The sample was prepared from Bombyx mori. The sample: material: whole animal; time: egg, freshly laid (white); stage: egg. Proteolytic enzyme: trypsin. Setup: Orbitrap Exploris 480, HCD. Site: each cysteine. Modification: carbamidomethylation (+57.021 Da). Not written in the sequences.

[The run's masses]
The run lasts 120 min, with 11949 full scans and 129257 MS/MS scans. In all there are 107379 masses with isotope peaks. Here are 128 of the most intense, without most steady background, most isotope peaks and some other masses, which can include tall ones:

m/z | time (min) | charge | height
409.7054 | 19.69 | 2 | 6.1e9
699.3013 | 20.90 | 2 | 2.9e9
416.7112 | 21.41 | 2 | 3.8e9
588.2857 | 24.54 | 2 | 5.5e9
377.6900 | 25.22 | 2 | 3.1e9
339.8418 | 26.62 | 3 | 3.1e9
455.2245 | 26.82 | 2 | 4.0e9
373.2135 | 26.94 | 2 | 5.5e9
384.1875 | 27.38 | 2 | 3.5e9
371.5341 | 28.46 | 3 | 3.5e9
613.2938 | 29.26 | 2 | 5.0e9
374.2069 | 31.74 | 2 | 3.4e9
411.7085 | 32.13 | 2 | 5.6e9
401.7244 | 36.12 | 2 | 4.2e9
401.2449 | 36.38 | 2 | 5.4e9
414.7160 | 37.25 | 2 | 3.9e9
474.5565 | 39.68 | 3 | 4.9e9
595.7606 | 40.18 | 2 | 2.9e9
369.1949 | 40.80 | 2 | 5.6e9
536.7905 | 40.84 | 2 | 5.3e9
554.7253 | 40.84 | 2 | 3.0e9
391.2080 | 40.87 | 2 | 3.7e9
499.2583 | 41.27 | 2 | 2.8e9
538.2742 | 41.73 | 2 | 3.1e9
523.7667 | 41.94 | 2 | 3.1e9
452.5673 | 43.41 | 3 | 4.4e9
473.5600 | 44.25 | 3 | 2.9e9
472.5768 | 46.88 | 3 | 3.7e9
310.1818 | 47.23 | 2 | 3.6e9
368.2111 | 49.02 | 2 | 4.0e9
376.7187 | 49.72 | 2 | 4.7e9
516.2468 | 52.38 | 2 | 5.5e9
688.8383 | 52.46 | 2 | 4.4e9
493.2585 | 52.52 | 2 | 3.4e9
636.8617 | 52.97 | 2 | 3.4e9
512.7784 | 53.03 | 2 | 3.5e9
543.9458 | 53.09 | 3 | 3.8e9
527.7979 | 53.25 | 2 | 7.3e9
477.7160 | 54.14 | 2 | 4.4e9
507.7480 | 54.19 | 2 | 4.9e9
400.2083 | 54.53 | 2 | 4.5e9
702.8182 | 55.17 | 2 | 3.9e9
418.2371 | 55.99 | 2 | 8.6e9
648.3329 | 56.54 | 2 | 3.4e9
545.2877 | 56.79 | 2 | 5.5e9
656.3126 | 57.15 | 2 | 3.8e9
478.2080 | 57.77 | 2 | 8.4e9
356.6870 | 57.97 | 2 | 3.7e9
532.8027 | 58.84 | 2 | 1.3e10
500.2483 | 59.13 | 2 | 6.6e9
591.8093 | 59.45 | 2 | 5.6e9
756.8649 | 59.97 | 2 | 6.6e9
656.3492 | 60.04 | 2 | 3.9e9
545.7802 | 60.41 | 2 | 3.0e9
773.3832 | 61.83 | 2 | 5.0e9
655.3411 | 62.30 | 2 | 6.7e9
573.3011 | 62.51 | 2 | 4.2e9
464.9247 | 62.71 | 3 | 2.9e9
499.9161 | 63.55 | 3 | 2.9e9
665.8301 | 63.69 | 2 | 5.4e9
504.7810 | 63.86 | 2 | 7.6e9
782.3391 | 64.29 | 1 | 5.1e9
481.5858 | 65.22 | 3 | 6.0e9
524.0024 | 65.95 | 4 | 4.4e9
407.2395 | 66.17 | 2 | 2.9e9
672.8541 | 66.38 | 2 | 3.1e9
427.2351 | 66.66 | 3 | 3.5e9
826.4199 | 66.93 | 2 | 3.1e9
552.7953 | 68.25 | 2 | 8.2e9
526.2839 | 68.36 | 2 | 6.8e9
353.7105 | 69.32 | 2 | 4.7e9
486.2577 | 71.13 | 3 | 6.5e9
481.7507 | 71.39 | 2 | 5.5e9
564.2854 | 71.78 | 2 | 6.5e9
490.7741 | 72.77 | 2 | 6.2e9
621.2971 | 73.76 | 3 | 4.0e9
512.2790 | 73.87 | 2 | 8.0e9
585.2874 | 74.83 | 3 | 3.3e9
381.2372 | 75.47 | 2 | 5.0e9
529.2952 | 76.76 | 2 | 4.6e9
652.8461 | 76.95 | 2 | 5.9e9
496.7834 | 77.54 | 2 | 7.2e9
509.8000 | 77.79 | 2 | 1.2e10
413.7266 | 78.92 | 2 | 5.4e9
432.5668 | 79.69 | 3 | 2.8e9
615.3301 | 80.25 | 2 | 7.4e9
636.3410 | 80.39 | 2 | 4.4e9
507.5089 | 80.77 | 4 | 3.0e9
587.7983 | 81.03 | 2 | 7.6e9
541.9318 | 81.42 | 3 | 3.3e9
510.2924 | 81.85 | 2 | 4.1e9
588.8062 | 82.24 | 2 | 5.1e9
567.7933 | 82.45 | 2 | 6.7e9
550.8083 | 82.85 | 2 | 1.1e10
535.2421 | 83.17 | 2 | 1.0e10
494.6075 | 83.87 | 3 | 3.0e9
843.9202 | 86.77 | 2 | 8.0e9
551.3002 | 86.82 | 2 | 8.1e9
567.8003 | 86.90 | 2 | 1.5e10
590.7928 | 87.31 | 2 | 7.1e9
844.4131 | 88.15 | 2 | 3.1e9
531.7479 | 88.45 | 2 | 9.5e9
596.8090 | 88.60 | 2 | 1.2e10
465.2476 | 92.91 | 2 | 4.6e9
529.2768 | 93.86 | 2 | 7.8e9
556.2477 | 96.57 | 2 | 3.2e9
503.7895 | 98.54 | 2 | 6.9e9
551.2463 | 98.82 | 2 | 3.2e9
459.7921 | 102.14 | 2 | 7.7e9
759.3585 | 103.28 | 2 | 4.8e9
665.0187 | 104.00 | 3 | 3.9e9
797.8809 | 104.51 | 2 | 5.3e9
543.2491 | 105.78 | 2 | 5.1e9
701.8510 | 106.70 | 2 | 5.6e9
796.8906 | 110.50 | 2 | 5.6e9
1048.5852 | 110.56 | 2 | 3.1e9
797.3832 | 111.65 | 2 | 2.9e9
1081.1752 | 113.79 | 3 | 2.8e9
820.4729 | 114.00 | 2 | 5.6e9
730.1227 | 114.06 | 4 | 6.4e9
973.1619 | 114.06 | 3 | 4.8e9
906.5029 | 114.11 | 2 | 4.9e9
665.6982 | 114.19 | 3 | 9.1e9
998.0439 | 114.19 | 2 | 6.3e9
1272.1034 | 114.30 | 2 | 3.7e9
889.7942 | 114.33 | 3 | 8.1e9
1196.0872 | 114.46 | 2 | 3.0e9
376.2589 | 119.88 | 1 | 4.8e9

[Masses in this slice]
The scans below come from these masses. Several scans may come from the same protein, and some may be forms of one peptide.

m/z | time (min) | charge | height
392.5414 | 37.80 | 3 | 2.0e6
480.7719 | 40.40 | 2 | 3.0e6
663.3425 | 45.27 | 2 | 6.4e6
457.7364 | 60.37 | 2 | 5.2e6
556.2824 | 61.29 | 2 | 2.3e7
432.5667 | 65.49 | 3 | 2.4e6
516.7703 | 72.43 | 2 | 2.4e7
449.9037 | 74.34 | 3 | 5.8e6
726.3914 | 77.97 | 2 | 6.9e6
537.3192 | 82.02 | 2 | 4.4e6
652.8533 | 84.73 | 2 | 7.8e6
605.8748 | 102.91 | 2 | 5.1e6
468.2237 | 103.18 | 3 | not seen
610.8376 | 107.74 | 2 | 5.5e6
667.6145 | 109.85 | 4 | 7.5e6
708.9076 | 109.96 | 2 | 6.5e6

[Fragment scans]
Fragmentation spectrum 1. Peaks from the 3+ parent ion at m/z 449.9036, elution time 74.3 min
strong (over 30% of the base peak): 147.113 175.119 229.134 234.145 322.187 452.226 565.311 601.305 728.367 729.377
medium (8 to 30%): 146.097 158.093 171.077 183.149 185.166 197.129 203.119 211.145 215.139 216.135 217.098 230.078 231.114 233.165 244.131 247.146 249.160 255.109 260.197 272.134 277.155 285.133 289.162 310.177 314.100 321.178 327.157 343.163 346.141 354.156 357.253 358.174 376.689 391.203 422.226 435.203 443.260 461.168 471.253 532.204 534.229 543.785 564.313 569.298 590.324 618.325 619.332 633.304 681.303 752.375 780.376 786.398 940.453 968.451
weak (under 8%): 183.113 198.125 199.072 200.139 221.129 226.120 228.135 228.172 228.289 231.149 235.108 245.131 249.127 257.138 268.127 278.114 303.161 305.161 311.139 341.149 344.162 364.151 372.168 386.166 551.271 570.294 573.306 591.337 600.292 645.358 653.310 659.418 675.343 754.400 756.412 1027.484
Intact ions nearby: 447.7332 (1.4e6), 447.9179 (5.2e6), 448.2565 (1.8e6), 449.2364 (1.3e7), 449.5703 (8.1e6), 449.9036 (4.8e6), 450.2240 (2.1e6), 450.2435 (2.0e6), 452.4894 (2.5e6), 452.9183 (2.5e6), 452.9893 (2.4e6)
Best candidate: unassigned

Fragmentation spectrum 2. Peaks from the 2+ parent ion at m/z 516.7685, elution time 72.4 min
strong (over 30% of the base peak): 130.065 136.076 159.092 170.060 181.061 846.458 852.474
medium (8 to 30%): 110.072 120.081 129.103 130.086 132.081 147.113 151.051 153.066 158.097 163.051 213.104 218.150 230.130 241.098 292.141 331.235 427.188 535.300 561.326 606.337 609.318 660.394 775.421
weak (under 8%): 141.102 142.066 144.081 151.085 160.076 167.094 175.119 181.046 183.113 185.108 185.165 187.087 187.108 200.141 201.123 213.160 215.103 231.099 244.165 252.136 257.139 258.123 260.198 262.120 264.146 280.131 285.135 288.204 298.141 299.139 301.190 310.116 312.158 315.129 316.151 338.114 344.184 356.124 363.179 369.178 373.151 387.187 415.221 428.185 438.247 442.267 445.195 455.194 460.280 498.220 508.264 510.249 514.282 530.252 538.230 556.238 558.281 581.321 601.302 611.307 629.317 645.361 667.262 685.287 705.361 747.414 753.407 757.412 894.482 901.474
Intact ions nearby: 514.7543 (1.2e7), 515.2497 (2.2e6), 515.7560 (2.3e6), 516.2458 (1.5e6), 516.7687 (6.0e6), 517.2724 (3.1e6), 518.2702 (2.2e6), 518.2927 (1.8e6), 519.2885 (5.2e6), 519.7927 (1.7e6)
Best candidate: WADVTELAK (prob. 0.90)
Matched peaks:
* 129.103 = y1-H2O
* 130.086 = y1-NH3
* 147.113 = y1
* 159.092 = imm(W)
* 200.141 = y2-H2O
* 201.123 = y2-NH3
* 218.150 = y2
* 230.130 = a2
* 258.123 = b2
* 298.141 = int DVT-H2O
* 316.151 = int DVT
* 331.235 = y3
* 344.184 = int TEL
* 373.151 = b3
* 387.187 = int ADVT
* 415.221 = y8-NH3++
* 442.267 = y4-H2O
* 445.195 = int DVTE
* 460.280 = y4
* 508.264 = p-NH3++
* 561.326 = y5
* 660.394 = y6
* 757.412 = y7-H2O
* 775.421 = y7
* 846.458 = y8

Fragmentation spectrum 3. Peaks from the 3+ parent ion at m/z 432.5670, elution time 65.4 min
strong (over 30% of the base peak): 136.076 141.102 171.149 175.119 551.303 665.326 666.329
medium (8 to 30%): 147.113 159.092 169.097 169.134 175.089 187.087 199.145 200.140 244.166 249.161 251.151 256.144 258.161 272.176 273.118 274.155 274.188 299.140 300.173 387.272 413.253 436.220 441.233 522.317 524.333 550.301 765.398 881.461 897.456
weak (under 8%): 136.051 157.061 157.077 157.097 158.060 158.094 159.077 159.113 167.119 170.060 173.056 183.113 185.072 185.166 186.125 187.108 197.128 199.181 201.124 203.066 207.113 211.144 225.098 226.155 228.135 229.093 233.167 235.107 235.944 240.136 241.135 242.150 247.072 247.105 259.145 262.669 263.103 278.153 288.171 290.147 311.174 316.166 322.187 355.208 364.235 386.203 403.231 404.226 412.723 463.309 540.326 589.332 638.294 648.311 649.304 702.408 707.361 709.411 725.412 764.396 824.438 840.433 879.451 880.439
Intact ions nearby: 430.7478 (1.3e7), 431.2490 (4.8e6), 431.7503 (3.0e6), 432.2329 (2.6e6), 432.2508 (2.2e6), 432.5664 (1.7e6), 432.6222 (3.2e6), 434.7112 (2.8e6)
Best candidate: no reliable match

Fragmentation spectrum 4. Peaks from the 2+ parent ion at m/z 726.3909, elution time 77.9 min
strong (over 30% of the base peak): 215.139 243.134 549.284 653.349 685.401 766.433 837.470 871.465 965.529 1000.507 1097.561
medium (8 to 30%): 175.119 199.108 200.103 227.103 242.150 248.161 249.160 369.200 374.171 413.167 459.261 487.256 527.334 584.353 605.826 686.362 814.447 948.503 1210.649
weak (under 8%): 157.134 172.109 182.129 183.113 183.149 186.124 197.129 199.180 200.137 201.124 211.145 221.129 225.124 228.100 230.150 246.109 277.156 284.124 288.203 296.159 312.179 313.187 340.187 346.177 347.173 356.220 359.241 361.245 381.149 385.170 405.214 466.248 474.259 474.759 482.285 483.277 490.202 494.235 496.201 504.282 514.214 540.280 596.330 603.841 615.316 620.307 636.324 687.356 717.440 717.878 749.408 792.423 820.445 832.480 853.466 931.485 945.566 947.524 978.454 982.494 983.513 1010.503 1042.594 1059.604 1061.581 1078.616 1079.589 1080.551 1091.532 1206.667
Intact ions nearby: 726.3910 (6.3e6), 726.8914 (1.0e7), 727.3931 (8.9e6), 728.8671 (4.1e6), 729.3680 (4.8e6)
Best candidate: SGTFNIDKDLLTK (prob. 0.90)
Matched peaks:
* 228.100 = b3-H2O
* 230.150 = y2-H2O
* 246.109 = b3
* 248.161 = y2
* 361.245 = y3
* 490.202 = b5-NH3
* 603.841 = y10++
* 620.307 = b6
* 653.349 = b12++
* 717.878 = p-NH3++
* 832.480 = y7
* 945.566 = y8
* 978.454 = b9
* 1042.594 = y9-NH3
* 1059.604 = y9
* 1091.532 = b10
* 1206.667 = y10
Looks chimeric with: LELPEGETGPAAIR (2+), giving y1 175.119, b2 243.134, y2 288.203, b3 356.220, y3 359.241, y5 527.334, y6 584.353, y7 685.401, y8 814.447, y9 871.465, y10 1000.507, y11 1097.561, y12 1210.649

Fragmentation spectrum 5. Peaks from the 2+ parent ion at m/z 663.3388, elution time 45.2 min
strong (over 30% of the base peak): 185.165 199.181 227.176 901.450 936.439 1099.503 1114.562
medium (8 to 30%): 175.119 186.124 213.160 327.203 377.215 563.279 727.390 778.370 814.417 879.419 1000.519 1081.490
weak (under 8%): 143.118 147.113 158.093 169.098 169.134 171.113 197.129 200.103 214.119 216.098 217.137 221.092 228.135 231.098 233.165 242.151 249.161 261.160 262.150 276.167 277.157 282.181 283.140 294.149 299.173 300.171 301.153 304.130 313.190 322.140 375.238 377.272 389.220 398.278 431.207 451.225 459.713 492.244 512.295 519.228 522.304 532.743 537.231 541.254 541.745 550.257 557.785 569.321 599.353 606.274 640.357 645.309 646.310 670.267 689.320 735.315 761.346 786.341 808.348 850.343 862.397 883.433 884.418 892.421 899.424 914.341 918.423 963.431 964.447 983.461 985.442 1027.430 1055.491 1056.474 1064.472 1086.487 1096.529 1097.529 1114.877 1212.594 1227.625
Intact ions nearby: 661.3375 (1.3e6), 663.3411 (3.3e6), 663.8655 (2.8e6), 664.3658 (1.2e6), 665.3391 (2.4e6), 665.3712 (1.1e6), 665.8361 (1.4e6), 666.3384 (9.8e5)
Best candidate: no peptide assigned
Seems to contain ions of: VINVSSSAGHLSR (2+), giving y1 175.119, b2 213.160, y2 262.150, b3 327.203, y3 375.238, y4 512.295, y6 640.357, y7 727.390, y8 814.417, y9 901.450, y10 1000.519, y11 1114.562

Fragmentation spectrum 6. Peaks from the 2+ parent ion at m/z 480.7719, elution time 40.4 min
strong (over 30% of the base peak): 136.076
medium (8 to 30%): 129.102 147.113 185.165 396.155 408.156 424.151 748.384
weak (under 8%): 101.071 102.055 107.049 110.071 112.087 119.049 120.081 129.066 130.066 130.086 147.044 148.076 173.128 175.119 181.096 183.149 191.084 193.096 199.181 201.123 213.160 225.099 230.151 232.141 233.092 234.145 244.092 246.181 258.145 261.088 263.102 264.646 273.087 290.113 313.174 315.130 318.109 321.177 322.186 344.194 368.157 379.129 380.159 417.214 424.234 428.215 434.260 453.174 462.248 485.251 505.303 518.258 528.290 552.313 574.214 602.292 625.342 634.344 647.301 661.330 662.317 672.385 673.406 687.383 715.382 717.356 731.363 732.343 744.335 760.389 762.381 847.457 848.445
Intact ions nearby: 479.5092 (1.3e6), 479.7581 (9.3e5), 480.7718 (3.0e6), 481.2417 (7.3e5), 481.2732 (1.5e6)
Best candidate: LVNEALSSK (prob. 0.99)
Matched peaks:
* 102.055 = imm(E)
* 129.102 = y1-H2O
* 130.086 = y1-NH3
* 147.113 = y1
* 185.165 = a2
* 213.160 = b2
* 234.145 = y2
* 321.177 = y3
* 424.234 = y8++
* 434.260 = y4
* 505.303 = y5
* 634.344 = y6
* 731.363 = y7-NH3
* 748.384 = y7
* 847.457 = y8

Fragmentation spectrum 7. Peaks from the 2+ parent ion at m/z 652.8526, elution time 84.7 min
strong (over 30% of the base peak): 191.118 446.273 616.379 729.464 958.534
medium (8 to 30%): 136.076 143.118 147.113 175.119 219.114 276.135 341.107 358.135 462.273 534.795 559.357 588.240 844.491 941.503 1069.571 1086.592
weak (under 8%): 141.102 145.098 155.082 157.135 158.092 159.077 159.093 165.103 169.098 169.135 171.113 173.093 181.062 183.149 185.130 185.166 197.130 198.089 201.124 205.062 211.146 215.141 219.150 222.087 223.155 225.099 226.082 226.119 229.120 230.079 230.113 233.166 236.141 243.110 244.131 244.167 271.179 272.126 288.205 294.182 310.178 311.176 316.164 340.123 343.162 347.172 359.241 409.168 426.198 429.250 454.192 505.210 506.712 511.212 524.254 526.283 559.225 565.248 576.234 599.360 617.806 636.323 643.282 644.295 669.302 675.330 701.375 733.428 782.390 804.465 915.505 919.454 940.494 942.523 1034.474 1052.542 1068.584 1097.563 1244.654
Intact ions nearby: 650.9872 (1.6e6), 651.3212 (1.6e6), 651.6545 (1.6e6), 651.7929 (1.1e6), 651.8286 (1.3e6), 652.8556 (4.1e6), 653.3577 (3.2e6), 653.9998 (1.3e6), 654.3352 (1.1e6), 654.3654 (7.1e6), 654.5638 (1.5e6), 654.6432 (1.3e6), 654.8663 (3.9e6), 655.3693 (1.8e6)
Best candidate: AFQNDIGISALR (prob. 0.99)
Matched peaks:
* 143.118 = int IG-CO
* 157.135 = int AL-CO
* 158.092 = y1-NH3
* 159.077 = int SA
* 171.113 = int IG
* 175.119 = y1
* 185.130 = int AL
* 191.118 = a2
* 201.124 = int IS
* 219.114 = b2
* 229.120 = int DI
* 230.079 = int ND
* 243.110 = int QN
* 271.179 = y2-NH3
* 276.135 = int FQ
* 288.205 = y2
* 343.162 = int NDI
* 347.172 = b3
* 358.135 = int QND
* 359.241 = y3
* 429.250 = y4-NH3
* 446.273 = y4
* 534.795 = y10-H2O++
* 559.357 = y5
* 616.379 = y6
* 729.464 = y7
* 844.491 = y8
* 941.503 = y9-NH3
* 958.534 = y9
* 1068.584 = y10-H2O
* 1069.571 = y10-NH3
* 1086.592 = y10

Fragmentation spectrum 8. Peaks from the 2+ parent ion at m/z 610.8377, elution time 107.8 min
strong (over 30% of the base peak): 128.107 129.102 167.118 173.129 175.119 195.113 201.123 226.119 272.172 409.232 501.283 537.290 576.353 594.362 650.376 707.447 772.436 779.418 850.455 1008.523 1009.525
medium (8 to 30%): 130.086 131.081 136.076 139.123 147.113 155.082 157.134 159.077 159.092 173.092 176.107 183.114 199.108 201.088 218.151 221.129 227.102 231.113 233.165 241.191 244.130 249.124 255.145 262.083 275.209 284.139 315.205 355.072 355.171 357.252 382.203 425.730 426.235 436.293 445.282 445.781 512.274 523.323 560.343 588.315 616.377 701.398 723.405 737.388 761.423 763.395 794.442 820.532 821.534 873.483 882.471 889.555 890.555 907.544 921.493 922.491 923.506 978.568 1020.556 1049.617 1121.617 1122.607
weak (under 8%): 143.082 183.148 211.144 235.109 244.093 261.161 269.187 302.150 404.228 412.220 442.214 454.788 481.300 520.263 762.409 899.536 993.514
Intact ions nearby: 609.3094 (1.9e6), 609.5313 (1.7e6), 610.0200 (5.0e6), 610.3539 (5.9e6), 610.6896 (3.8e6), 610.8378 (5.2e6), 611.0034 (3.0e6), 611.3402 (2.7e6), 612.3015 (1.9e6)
Best candidate: SLFTALSPWAK (prob. 0.99)
Matched peaks:
* 129.102 = y1-H2O
* 130.086 = y1-NH3
* 147.113 = y1
* 159.092 = imm(W)
* 173.129 = a2
* 183.114 = b2-H2O
* 201.123 = b2
* 218.151 = y2
* 404.228 = y3
* 501.283 = y4
* 588.315 = y5
* 701.398 = y6
* 772.436 = y7
* 873.483 = y8
* 1020.556 = y9

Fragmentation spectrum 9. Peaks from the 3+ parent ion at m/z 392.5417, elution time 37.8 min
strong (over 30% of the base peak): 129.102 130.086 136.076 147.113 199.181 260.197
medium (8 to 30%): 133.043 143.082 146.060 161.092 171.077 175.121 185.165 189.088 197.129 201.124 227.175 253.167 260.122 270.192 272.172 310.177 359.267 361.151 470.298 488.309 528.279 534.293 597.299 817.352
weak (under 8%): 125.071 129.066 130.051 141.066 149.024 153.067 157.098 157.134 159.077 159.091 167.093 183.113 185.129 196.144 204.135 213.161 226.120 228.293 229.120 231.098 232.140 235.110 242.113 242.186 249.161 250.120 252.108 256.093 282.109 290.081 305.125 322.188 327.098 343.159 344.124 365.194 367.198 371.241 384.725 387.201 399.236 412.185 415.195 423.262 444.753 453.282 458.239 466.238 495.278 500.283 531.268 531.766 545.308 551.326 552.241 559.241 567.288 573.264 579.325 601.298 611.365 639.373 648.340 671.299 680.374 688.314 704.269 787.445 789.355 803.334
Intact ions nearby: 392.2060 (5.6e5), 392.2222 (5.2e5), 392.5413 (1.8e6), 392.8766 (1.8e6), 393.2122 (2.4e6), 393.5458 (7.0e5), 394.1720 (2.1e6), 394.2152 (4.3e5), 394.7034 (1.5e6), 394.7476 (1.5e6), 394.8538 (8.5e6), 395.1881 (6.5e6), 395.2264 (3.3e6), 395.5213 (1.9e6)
Best candidate: IREECEVLK (prob. 0.99)
Matched peaks:
* 129.102 = y1-H2O
* 130.086 = y1-NH3
* 133.043 = imm(C(cam))
* 147.113 = y1
* 242.186 = y2-H2O
* 253.167 = b2-NH3
* 260.197 = y2
* 270.192 = b2
* 359.267 = y3
* 371.241 = a3
* 399.236 = b3
* 415.195 = int REE
* 470.298 = y4-H2O
* 488.309 = y4
* 500.283 = a4
* 528.279 = b4
* 531.766 = y8++
* 648.340 = y5
* 688.314 = b5
* 789.355 = a6
* 817.352 = b6

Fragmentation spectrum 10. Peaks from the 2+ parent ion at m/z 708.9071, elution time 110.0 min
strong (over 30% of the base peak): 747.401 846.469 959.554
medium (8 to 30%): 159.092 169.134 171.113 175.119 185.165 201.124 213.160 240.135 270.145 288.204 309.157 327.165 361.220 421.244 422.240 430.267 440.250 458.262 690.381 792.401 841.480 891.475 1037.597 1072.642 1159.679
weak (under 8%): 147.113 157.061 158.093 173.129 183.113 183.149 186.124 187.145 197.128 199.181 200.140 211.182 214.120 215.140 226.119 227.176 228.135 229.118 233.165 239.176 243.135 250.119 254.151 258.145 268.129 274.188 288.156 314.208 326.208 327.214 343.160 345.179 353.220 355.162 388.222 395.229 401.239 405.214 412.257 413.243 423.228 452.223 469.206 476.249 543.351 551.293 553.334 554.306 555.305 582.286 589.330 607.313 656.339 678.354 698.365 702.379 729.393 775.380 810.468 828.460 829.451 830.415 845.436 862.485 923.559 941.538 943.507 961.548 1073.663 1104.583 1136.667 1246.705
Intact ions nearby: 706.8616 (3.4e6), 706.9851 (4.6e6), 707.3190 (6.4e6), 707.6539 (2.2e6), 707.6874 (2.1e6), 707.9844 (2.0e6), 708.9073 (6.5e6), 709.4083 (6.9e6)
Best candidate: GLSSLLVGTLDSVR (prob. 0.99)
Matched peaks:
* 158.093 = y1-NH3
* 171.113 = b2
* 173.129 = int LS-CO
* 175.119 = y1
* 183.113 = int LS-H2O
* 185.165 = int LV-CO
* 187.145 = int TL-CO
* 197.128 = int TL-H2O
* 199.181 = int LL-CO
* 201.124 = int LS
* 213.160 = int LV
* 215.140 = int TL
* 227.176 = int LL
* 240.135 = b3-H2O
* 258.145 = b3
* 270.145 = int LSS-H2O
* 274.188 = y2
* 288.156 = int LSS
* 314.208 = int SLL
* 327.165 = b4-H2O
* 345.179 = b4
* 361.220 = y3
* 401.239 = int LSSL
* 430.267 = a5
* 440.250 = b5-H2O
* 458.262 = b5
* 476.249 = y4
* 553.334 = b6-H2O
* 589.330 = y5
* 690.381 = y6
* 729.393 = y7-H2O
* 747.401 = y7
* 810.468 = b9-H2O
* 828.460 = y8-H2O
* 846.469 = y8
* 923.559 = b10-H2O
* 941.538 = y9-H2O
* 959.554 = y9
* 1072.642 = y10
* 1159.679 = y11
* 1246.705 = y12
Looks chimeric with: IDLSKPGVIVNVVNAGFDLR (3+), giving b2 229.118, y2 288.204, y6 678.354, y7 792.401, y8 891.475, y10 1104.583, b11 1136.667

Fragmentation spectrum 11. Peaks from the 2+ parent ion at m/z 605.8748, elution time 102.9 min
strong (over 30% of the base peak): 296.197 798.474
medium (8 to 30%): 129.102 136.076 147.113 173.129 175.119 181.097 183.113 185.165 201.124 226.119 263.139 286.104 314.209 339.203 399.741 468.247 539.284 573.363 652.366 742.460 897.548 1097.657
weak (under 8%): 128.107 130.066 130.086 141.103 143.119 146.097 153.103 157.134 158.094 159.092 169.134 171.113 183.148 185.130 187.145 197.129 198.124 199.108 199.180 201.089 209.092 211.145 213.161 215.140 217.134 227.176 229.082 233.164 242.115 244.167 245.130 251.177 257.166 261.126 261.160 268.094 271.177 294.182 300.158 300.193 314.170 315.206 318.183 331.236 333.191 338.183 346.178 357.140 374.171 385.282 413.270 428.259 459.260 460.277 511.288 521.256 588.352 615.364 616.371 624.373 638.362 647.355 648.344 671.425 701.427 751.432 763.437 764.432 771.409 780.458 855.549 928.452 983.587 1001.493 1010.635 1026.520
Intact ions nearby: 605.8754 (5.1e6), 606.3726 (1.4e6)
Best candidate: ISLVPQLEALK (prob. 0.99)
Matched peaks:
* 129.102 = y1-H2O
* 130.086 = y1-NH3
* 147.113 = y1
* 157.134 = int AL-CO
* 169.134 = int VP-CO
* 173.129 = a2
* 183.113 = b2-H2O
* 185.130 = int AL
* 185.165 = int LV-CO
* 197.129 = int VP
* 198.124 = int PQ-CO
* 201.089 = int EA
* 201.124 = b2
* 213.161 = int LV
* 226.119 = int PQ
* 296.197 = b3-H2O
* 300.193 = int SLV
* 314.170 = int LEA
* 314.209 = b3
* 331.236 = y3
* 339.203 = int PQL
* 399.741 = y7++
* 460.277 = y4
* 468.247 = int PQLE
* 539.284 = int PQLEA
* 573.363 = y5
* 652.366 = int PQLEAL
* 701.427 = y6
* 780.458 = y7-H2O
* 798.474 = y7
* 897.548 = y8
* 1010.635 = y9
* 1097.657 = y10

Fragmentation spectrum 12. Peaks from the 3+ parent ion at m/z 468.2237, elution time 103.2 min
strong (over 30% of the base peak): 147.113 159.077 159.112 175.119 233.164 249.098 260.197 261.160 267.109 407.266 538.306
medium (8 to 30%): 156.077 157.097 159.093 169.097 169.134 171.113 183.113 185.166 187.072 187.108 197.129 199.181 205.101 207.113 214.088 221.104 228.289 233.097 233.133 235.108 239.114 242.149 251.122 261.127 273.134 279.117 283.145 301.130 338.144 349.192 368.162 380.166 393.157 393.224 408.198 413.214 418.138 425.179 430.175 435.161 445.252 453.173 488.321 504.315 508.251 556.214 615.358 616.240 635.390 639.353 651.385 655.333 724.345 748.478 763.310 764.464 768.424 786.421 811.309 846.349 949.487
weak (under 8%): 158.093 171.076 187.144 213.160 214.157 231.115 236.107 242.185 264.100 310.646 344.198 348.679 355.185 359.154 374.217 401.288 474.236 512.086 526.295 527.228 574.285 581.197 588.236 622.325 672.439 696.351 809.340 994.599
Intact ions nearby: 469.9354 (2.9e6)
Best candidate: DAEHYFTMFLK at M+1 (prob. 0.99)
Matched peaks:
* 147.113 = y1
* 159.077 = a2
* 187.072 = b2
* 242.185 = y2-H2O
* 260.197 = y2
* 338.144 = int AEH
* 380.166 = int FTM
* 407.266 = y3
* 425.179 = a4
* 430.175 = int EHY
* 435.161 = b4-H2O
* 453.173 = b4
* 538.306 = y4
* 616.240 = b5
* 622.325 = y5-NH3
* 639.353 = y5
* 763.310 = b6
* 786.421 = y6
* 846.349 = b7-H2O
* 949.487 = y7

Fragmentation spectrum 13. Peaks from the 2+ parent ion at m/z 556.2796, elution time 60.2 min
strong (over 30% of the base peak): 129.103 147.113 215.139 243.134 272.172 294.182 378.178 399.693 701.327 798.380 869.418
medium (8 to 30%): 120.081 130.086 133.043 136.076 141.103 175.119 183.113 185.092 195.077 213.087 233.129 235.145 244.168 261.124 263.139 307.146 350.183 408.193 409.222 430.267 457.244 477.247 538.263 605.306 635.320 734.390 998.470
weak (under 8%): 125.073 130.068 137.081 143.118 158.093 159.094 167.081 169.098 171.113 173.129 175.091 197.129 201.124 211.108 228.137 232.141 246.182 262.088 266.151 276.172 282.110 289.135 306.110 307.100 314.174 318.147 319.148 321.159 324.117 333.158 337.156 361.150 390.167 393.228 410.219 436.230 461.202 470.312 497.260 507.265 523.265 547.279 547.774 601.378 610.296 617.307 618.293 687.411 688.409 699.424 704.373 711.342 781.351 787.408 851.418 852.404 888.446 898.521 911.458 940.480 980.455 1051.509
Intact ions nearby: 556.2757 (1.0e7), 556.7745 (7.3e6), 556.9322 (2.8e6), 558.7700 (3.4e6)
Best candidate: LEAPYEAYR (prob. 0.90)
Matched peaks:
* 136.076 = imm(Y)
* 137.081 = imm(Y) 13C
* 141.103 = int AP-CO
* 158.093 = y1-NH3
* 169.098 = int AP
* 175.119 = y1
* 215.139 = a2
* 243.134 = b2
* 261.124 = y4-NH3++
* 314.174 = b3
* 321.159 = y2-NH3
* 390.167 = int PYE
* 399.693 = y6++
* 409.222 = y3
* 461.202 = int EAPY
* 538.263 = y4
* 701.327 = y5
* 781.351 = y6-NH3
* 798.380 = y6
* 869.418 = y7
* 980.455 = y8-H2O

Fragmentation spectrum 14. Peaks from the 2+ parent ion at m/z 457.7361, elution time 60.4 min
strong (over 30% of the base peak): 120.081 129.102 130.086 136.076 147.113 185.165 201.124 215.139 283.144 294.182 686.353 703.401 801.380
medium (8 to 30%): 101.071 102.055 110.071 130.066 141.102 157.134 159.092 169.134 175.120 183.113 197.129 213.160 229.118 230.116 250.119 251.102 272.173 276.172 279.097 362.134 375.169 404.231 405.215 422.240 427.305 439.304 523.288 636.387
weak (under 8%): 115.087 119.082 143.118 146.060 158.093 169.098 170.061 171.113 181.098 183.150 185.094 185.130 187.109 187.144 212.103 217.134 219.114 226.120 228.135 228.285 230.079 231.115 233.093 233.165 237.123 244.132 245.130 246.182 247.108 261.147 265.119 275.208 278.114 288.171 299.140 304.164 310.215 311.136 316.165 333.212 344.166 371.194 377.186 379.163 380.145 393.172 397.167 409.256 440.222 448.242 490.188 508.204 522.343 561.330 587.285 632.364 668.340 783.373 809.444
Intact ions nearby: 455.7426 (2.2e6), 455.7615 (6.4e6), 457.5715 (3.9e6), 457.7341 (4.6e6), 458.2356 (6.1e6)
Best candidate: LDYTQFK (prob. 0.98)
Matched peaks:
* 101.071 = imm(Q)
* 120.081 = imm(F)
* 129.102 = y1-H2O
* 130.086 = y1-NH3
* 136.076 = imm(Y)
* 147.113 = y1
* 201.124 = a2
* 229.118 = b2
* 276.172 = y2-H2O
* 294.182 = y2
* 362.134 = int DYT-H2O
* 377.186 = int TQF
* 380.145 = int DYT
* 404.231 = y3-H2O
* 405.215 = y3-NH3
* 422.240 = y3
* 508.204 = int DYTQ
* 523.288 = y4
* 668.340 = y5-H2O
* 686.353 = y5
* 783.373 = y6-H2O
* 801.380 = y6
Looks chimeric with: IVAALDSVK (2+), giving b2 213.160, y2 246.182, y3 333.212, y4 448.242, y6 632.364, y7 703.401

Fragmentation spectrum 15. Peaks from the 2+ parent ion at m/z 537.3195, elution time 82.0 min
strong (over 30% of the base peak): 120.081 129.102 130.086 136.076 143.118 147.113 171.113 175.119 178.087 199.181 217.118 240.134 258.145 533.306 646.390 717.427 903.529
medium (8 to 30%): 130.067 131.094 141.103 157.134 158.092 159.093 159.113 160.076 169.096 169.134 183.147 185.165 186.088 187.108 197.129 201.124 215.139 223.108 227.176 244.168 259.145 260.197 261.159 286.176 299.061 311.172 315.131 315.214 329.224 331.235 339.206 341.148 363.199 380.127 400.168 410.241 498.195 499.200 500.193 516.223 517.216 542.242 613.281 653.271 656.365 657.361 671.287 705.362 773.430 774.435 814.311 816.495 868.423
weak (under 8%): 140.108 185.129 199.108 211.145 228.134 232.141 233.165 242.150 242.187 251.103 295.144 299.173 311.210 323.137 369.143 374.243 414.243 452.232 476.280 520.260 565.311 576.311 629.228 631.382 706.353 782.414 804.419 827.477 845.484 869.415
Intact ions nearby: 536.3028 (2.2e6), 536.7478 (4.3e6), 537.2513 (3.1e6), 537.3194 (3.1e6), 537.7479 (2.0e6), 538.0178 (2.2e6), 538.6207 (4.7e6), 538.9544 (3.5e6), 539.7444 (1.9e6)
Best candidate: GLSVAIGLSTR (prob. 0.99)
Matched peaks:
* 143.118 = a2
* 158.092 = y1-NH3
* 171.113 = b2
* 175.119 = y1
* 240.134 = b3-H2O
* 242.150 = int AIG
* 258.145 = b3
* 339.206 = b4-H2O
* 363.199 = y3
* 410.241 = b5-H2O
* 476.280 = y4
* 533.306 = y5
* 646.390 = y6
* 717.427 = y7
* 816.495 = y8
* 903.529 = y9

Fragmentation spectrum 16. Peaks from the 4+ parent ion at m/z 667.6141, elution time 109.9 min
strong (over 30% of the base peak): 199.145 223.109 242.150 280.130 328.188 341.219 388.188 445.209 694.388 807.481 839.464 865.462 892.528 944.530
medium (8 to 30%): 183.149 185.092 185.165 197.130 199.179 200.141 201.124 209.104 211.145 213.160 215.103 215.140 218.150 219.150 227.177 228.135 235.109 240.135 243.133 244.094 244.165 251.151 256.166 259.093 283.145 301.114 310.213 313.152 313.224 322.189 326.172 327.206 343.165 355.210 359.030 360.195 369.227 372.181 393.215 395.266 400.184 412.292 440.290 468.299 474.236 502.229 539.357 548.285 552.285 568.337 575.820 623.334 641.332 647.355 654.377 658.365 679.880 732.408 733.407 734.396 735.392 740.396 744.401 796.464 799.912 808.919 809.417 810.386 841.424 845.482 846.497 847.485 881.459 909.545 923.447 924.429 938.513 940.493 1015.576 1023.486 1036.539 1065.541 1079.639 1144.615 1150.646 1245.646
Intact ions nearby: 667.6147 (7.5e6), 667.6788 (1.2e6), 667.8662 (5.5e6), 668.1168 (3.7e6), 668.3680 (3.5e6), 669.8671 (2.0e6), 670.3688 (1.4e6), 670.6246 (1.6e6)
Best candidate: VVGALVDQGVLEELTEAHLPELHAK (prob. 0.99)
Matched peaks:
* 199.145 = b2
* 200.141 = y2-H2O
* 201.124 = y2-NH3
* 218.150 = y2
* 228.135 = int VGA
* 242.150 = int GAL
* 256.166 = b3
* 301.114 = int DQG
* 322.189 = int AHL
* 327.206 = b4
* 328.188 = int LVD
* 341.219 = int VGAL
* 355.210 = y3
* 400.184 = int VDQG
* 412.292 = a5
* 440.290 = b5
* 468.299 = y4
* 539.357 = b6
* 548.285 = int PELHA
* 623.334 = y11++
* 654.377 = b7
* 679.880 = y12++
* 694.388 = y6
* 735.392 = y13-H2O++
* 744.401 = y13++
* 799.912 = y14-H2O++
* 807.481 = y7
* 808.919 = y14++
* 809.417 = y14++ 13C
* 839.464 = b9
* 865.462 = y15++
* 944.530 = y8
* 1015.576 = y9
* 1144.615 = y10
* 1245.646 = y11

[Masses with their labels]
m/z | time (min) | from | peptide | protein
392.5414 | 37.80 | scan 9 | IREECEVLK | Phosphotransferase (A0A8R2DNB2)
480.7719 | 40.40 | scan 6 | LVNEALSSK | Rab-GAP TBC domain-containing protein (A0A8R2DQC0)
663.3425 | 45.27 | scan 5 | no label | -
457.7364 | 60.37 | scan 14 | LDYTQFK | Rab-GAP TBC domain-containing protein (A0A8R2DQC0)
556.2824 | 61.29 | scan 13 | LEAPYEAYR | Rab-GAP TBC domain-containing protein (A0A8R2DQC0)
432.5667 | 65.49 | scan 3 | no label | -
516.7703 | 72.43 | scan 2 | WADVTELAK | Rab-GAP TBC domain-containing protein (A0A8R2DQC0)
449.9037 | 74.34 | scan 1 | no label | -
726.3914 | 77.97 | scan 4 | SGTFNIDKDLLTK | Rab-GAP TBC domain-containing protein (A0A8R2DQC0)
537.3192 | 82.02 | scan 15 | GLSVAIGLSTR | Rab-GAP TBC domain-containing protein (A0A8R2DQC0)
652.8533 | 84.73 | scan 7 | AFQNDIGISALR | Rab-GAP TBC domain-containing protein (A0A8R2DQC0)
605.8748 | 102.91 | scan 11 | ISLVPQLEALK | Rab-GAP TBC domain-containing protein (A0A8R2DQC0)
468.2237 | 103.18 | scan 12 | DAEHYFTMFLK at M+1 | Rab-GAP TBC domain-containing protein (A0A8R2DQC0)
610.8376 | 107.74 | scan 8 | SLFTALSPWAK | Rab-GAP TBC domain-containing protein (A0A8R2DQC0)
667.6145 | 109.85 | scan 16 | VVGALVDQGVLEELTEAHLPELHAK | Rab-GAP TBC domain-containing protein (A0A8R2DQC0)
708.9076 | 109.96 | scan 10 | GLSSLLVGTLDSVR | Rab-GAP TBC domain-containing protein (A0A8R2DQC0)

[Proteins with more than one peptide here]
- Scans 2, 4, 6, 7, 8, 10, 11, 12, 13, 14, 15 and 16: 12 peptides of Rab-GAP TBC domain-containing protein (A0A8R2DQC0). These scans cover residues 37-50, 195-203, 219-229, 253-265, 508-516, 536-547, 602-626, 805-831, 858-868 and 1111-1121 of its 1130 residues.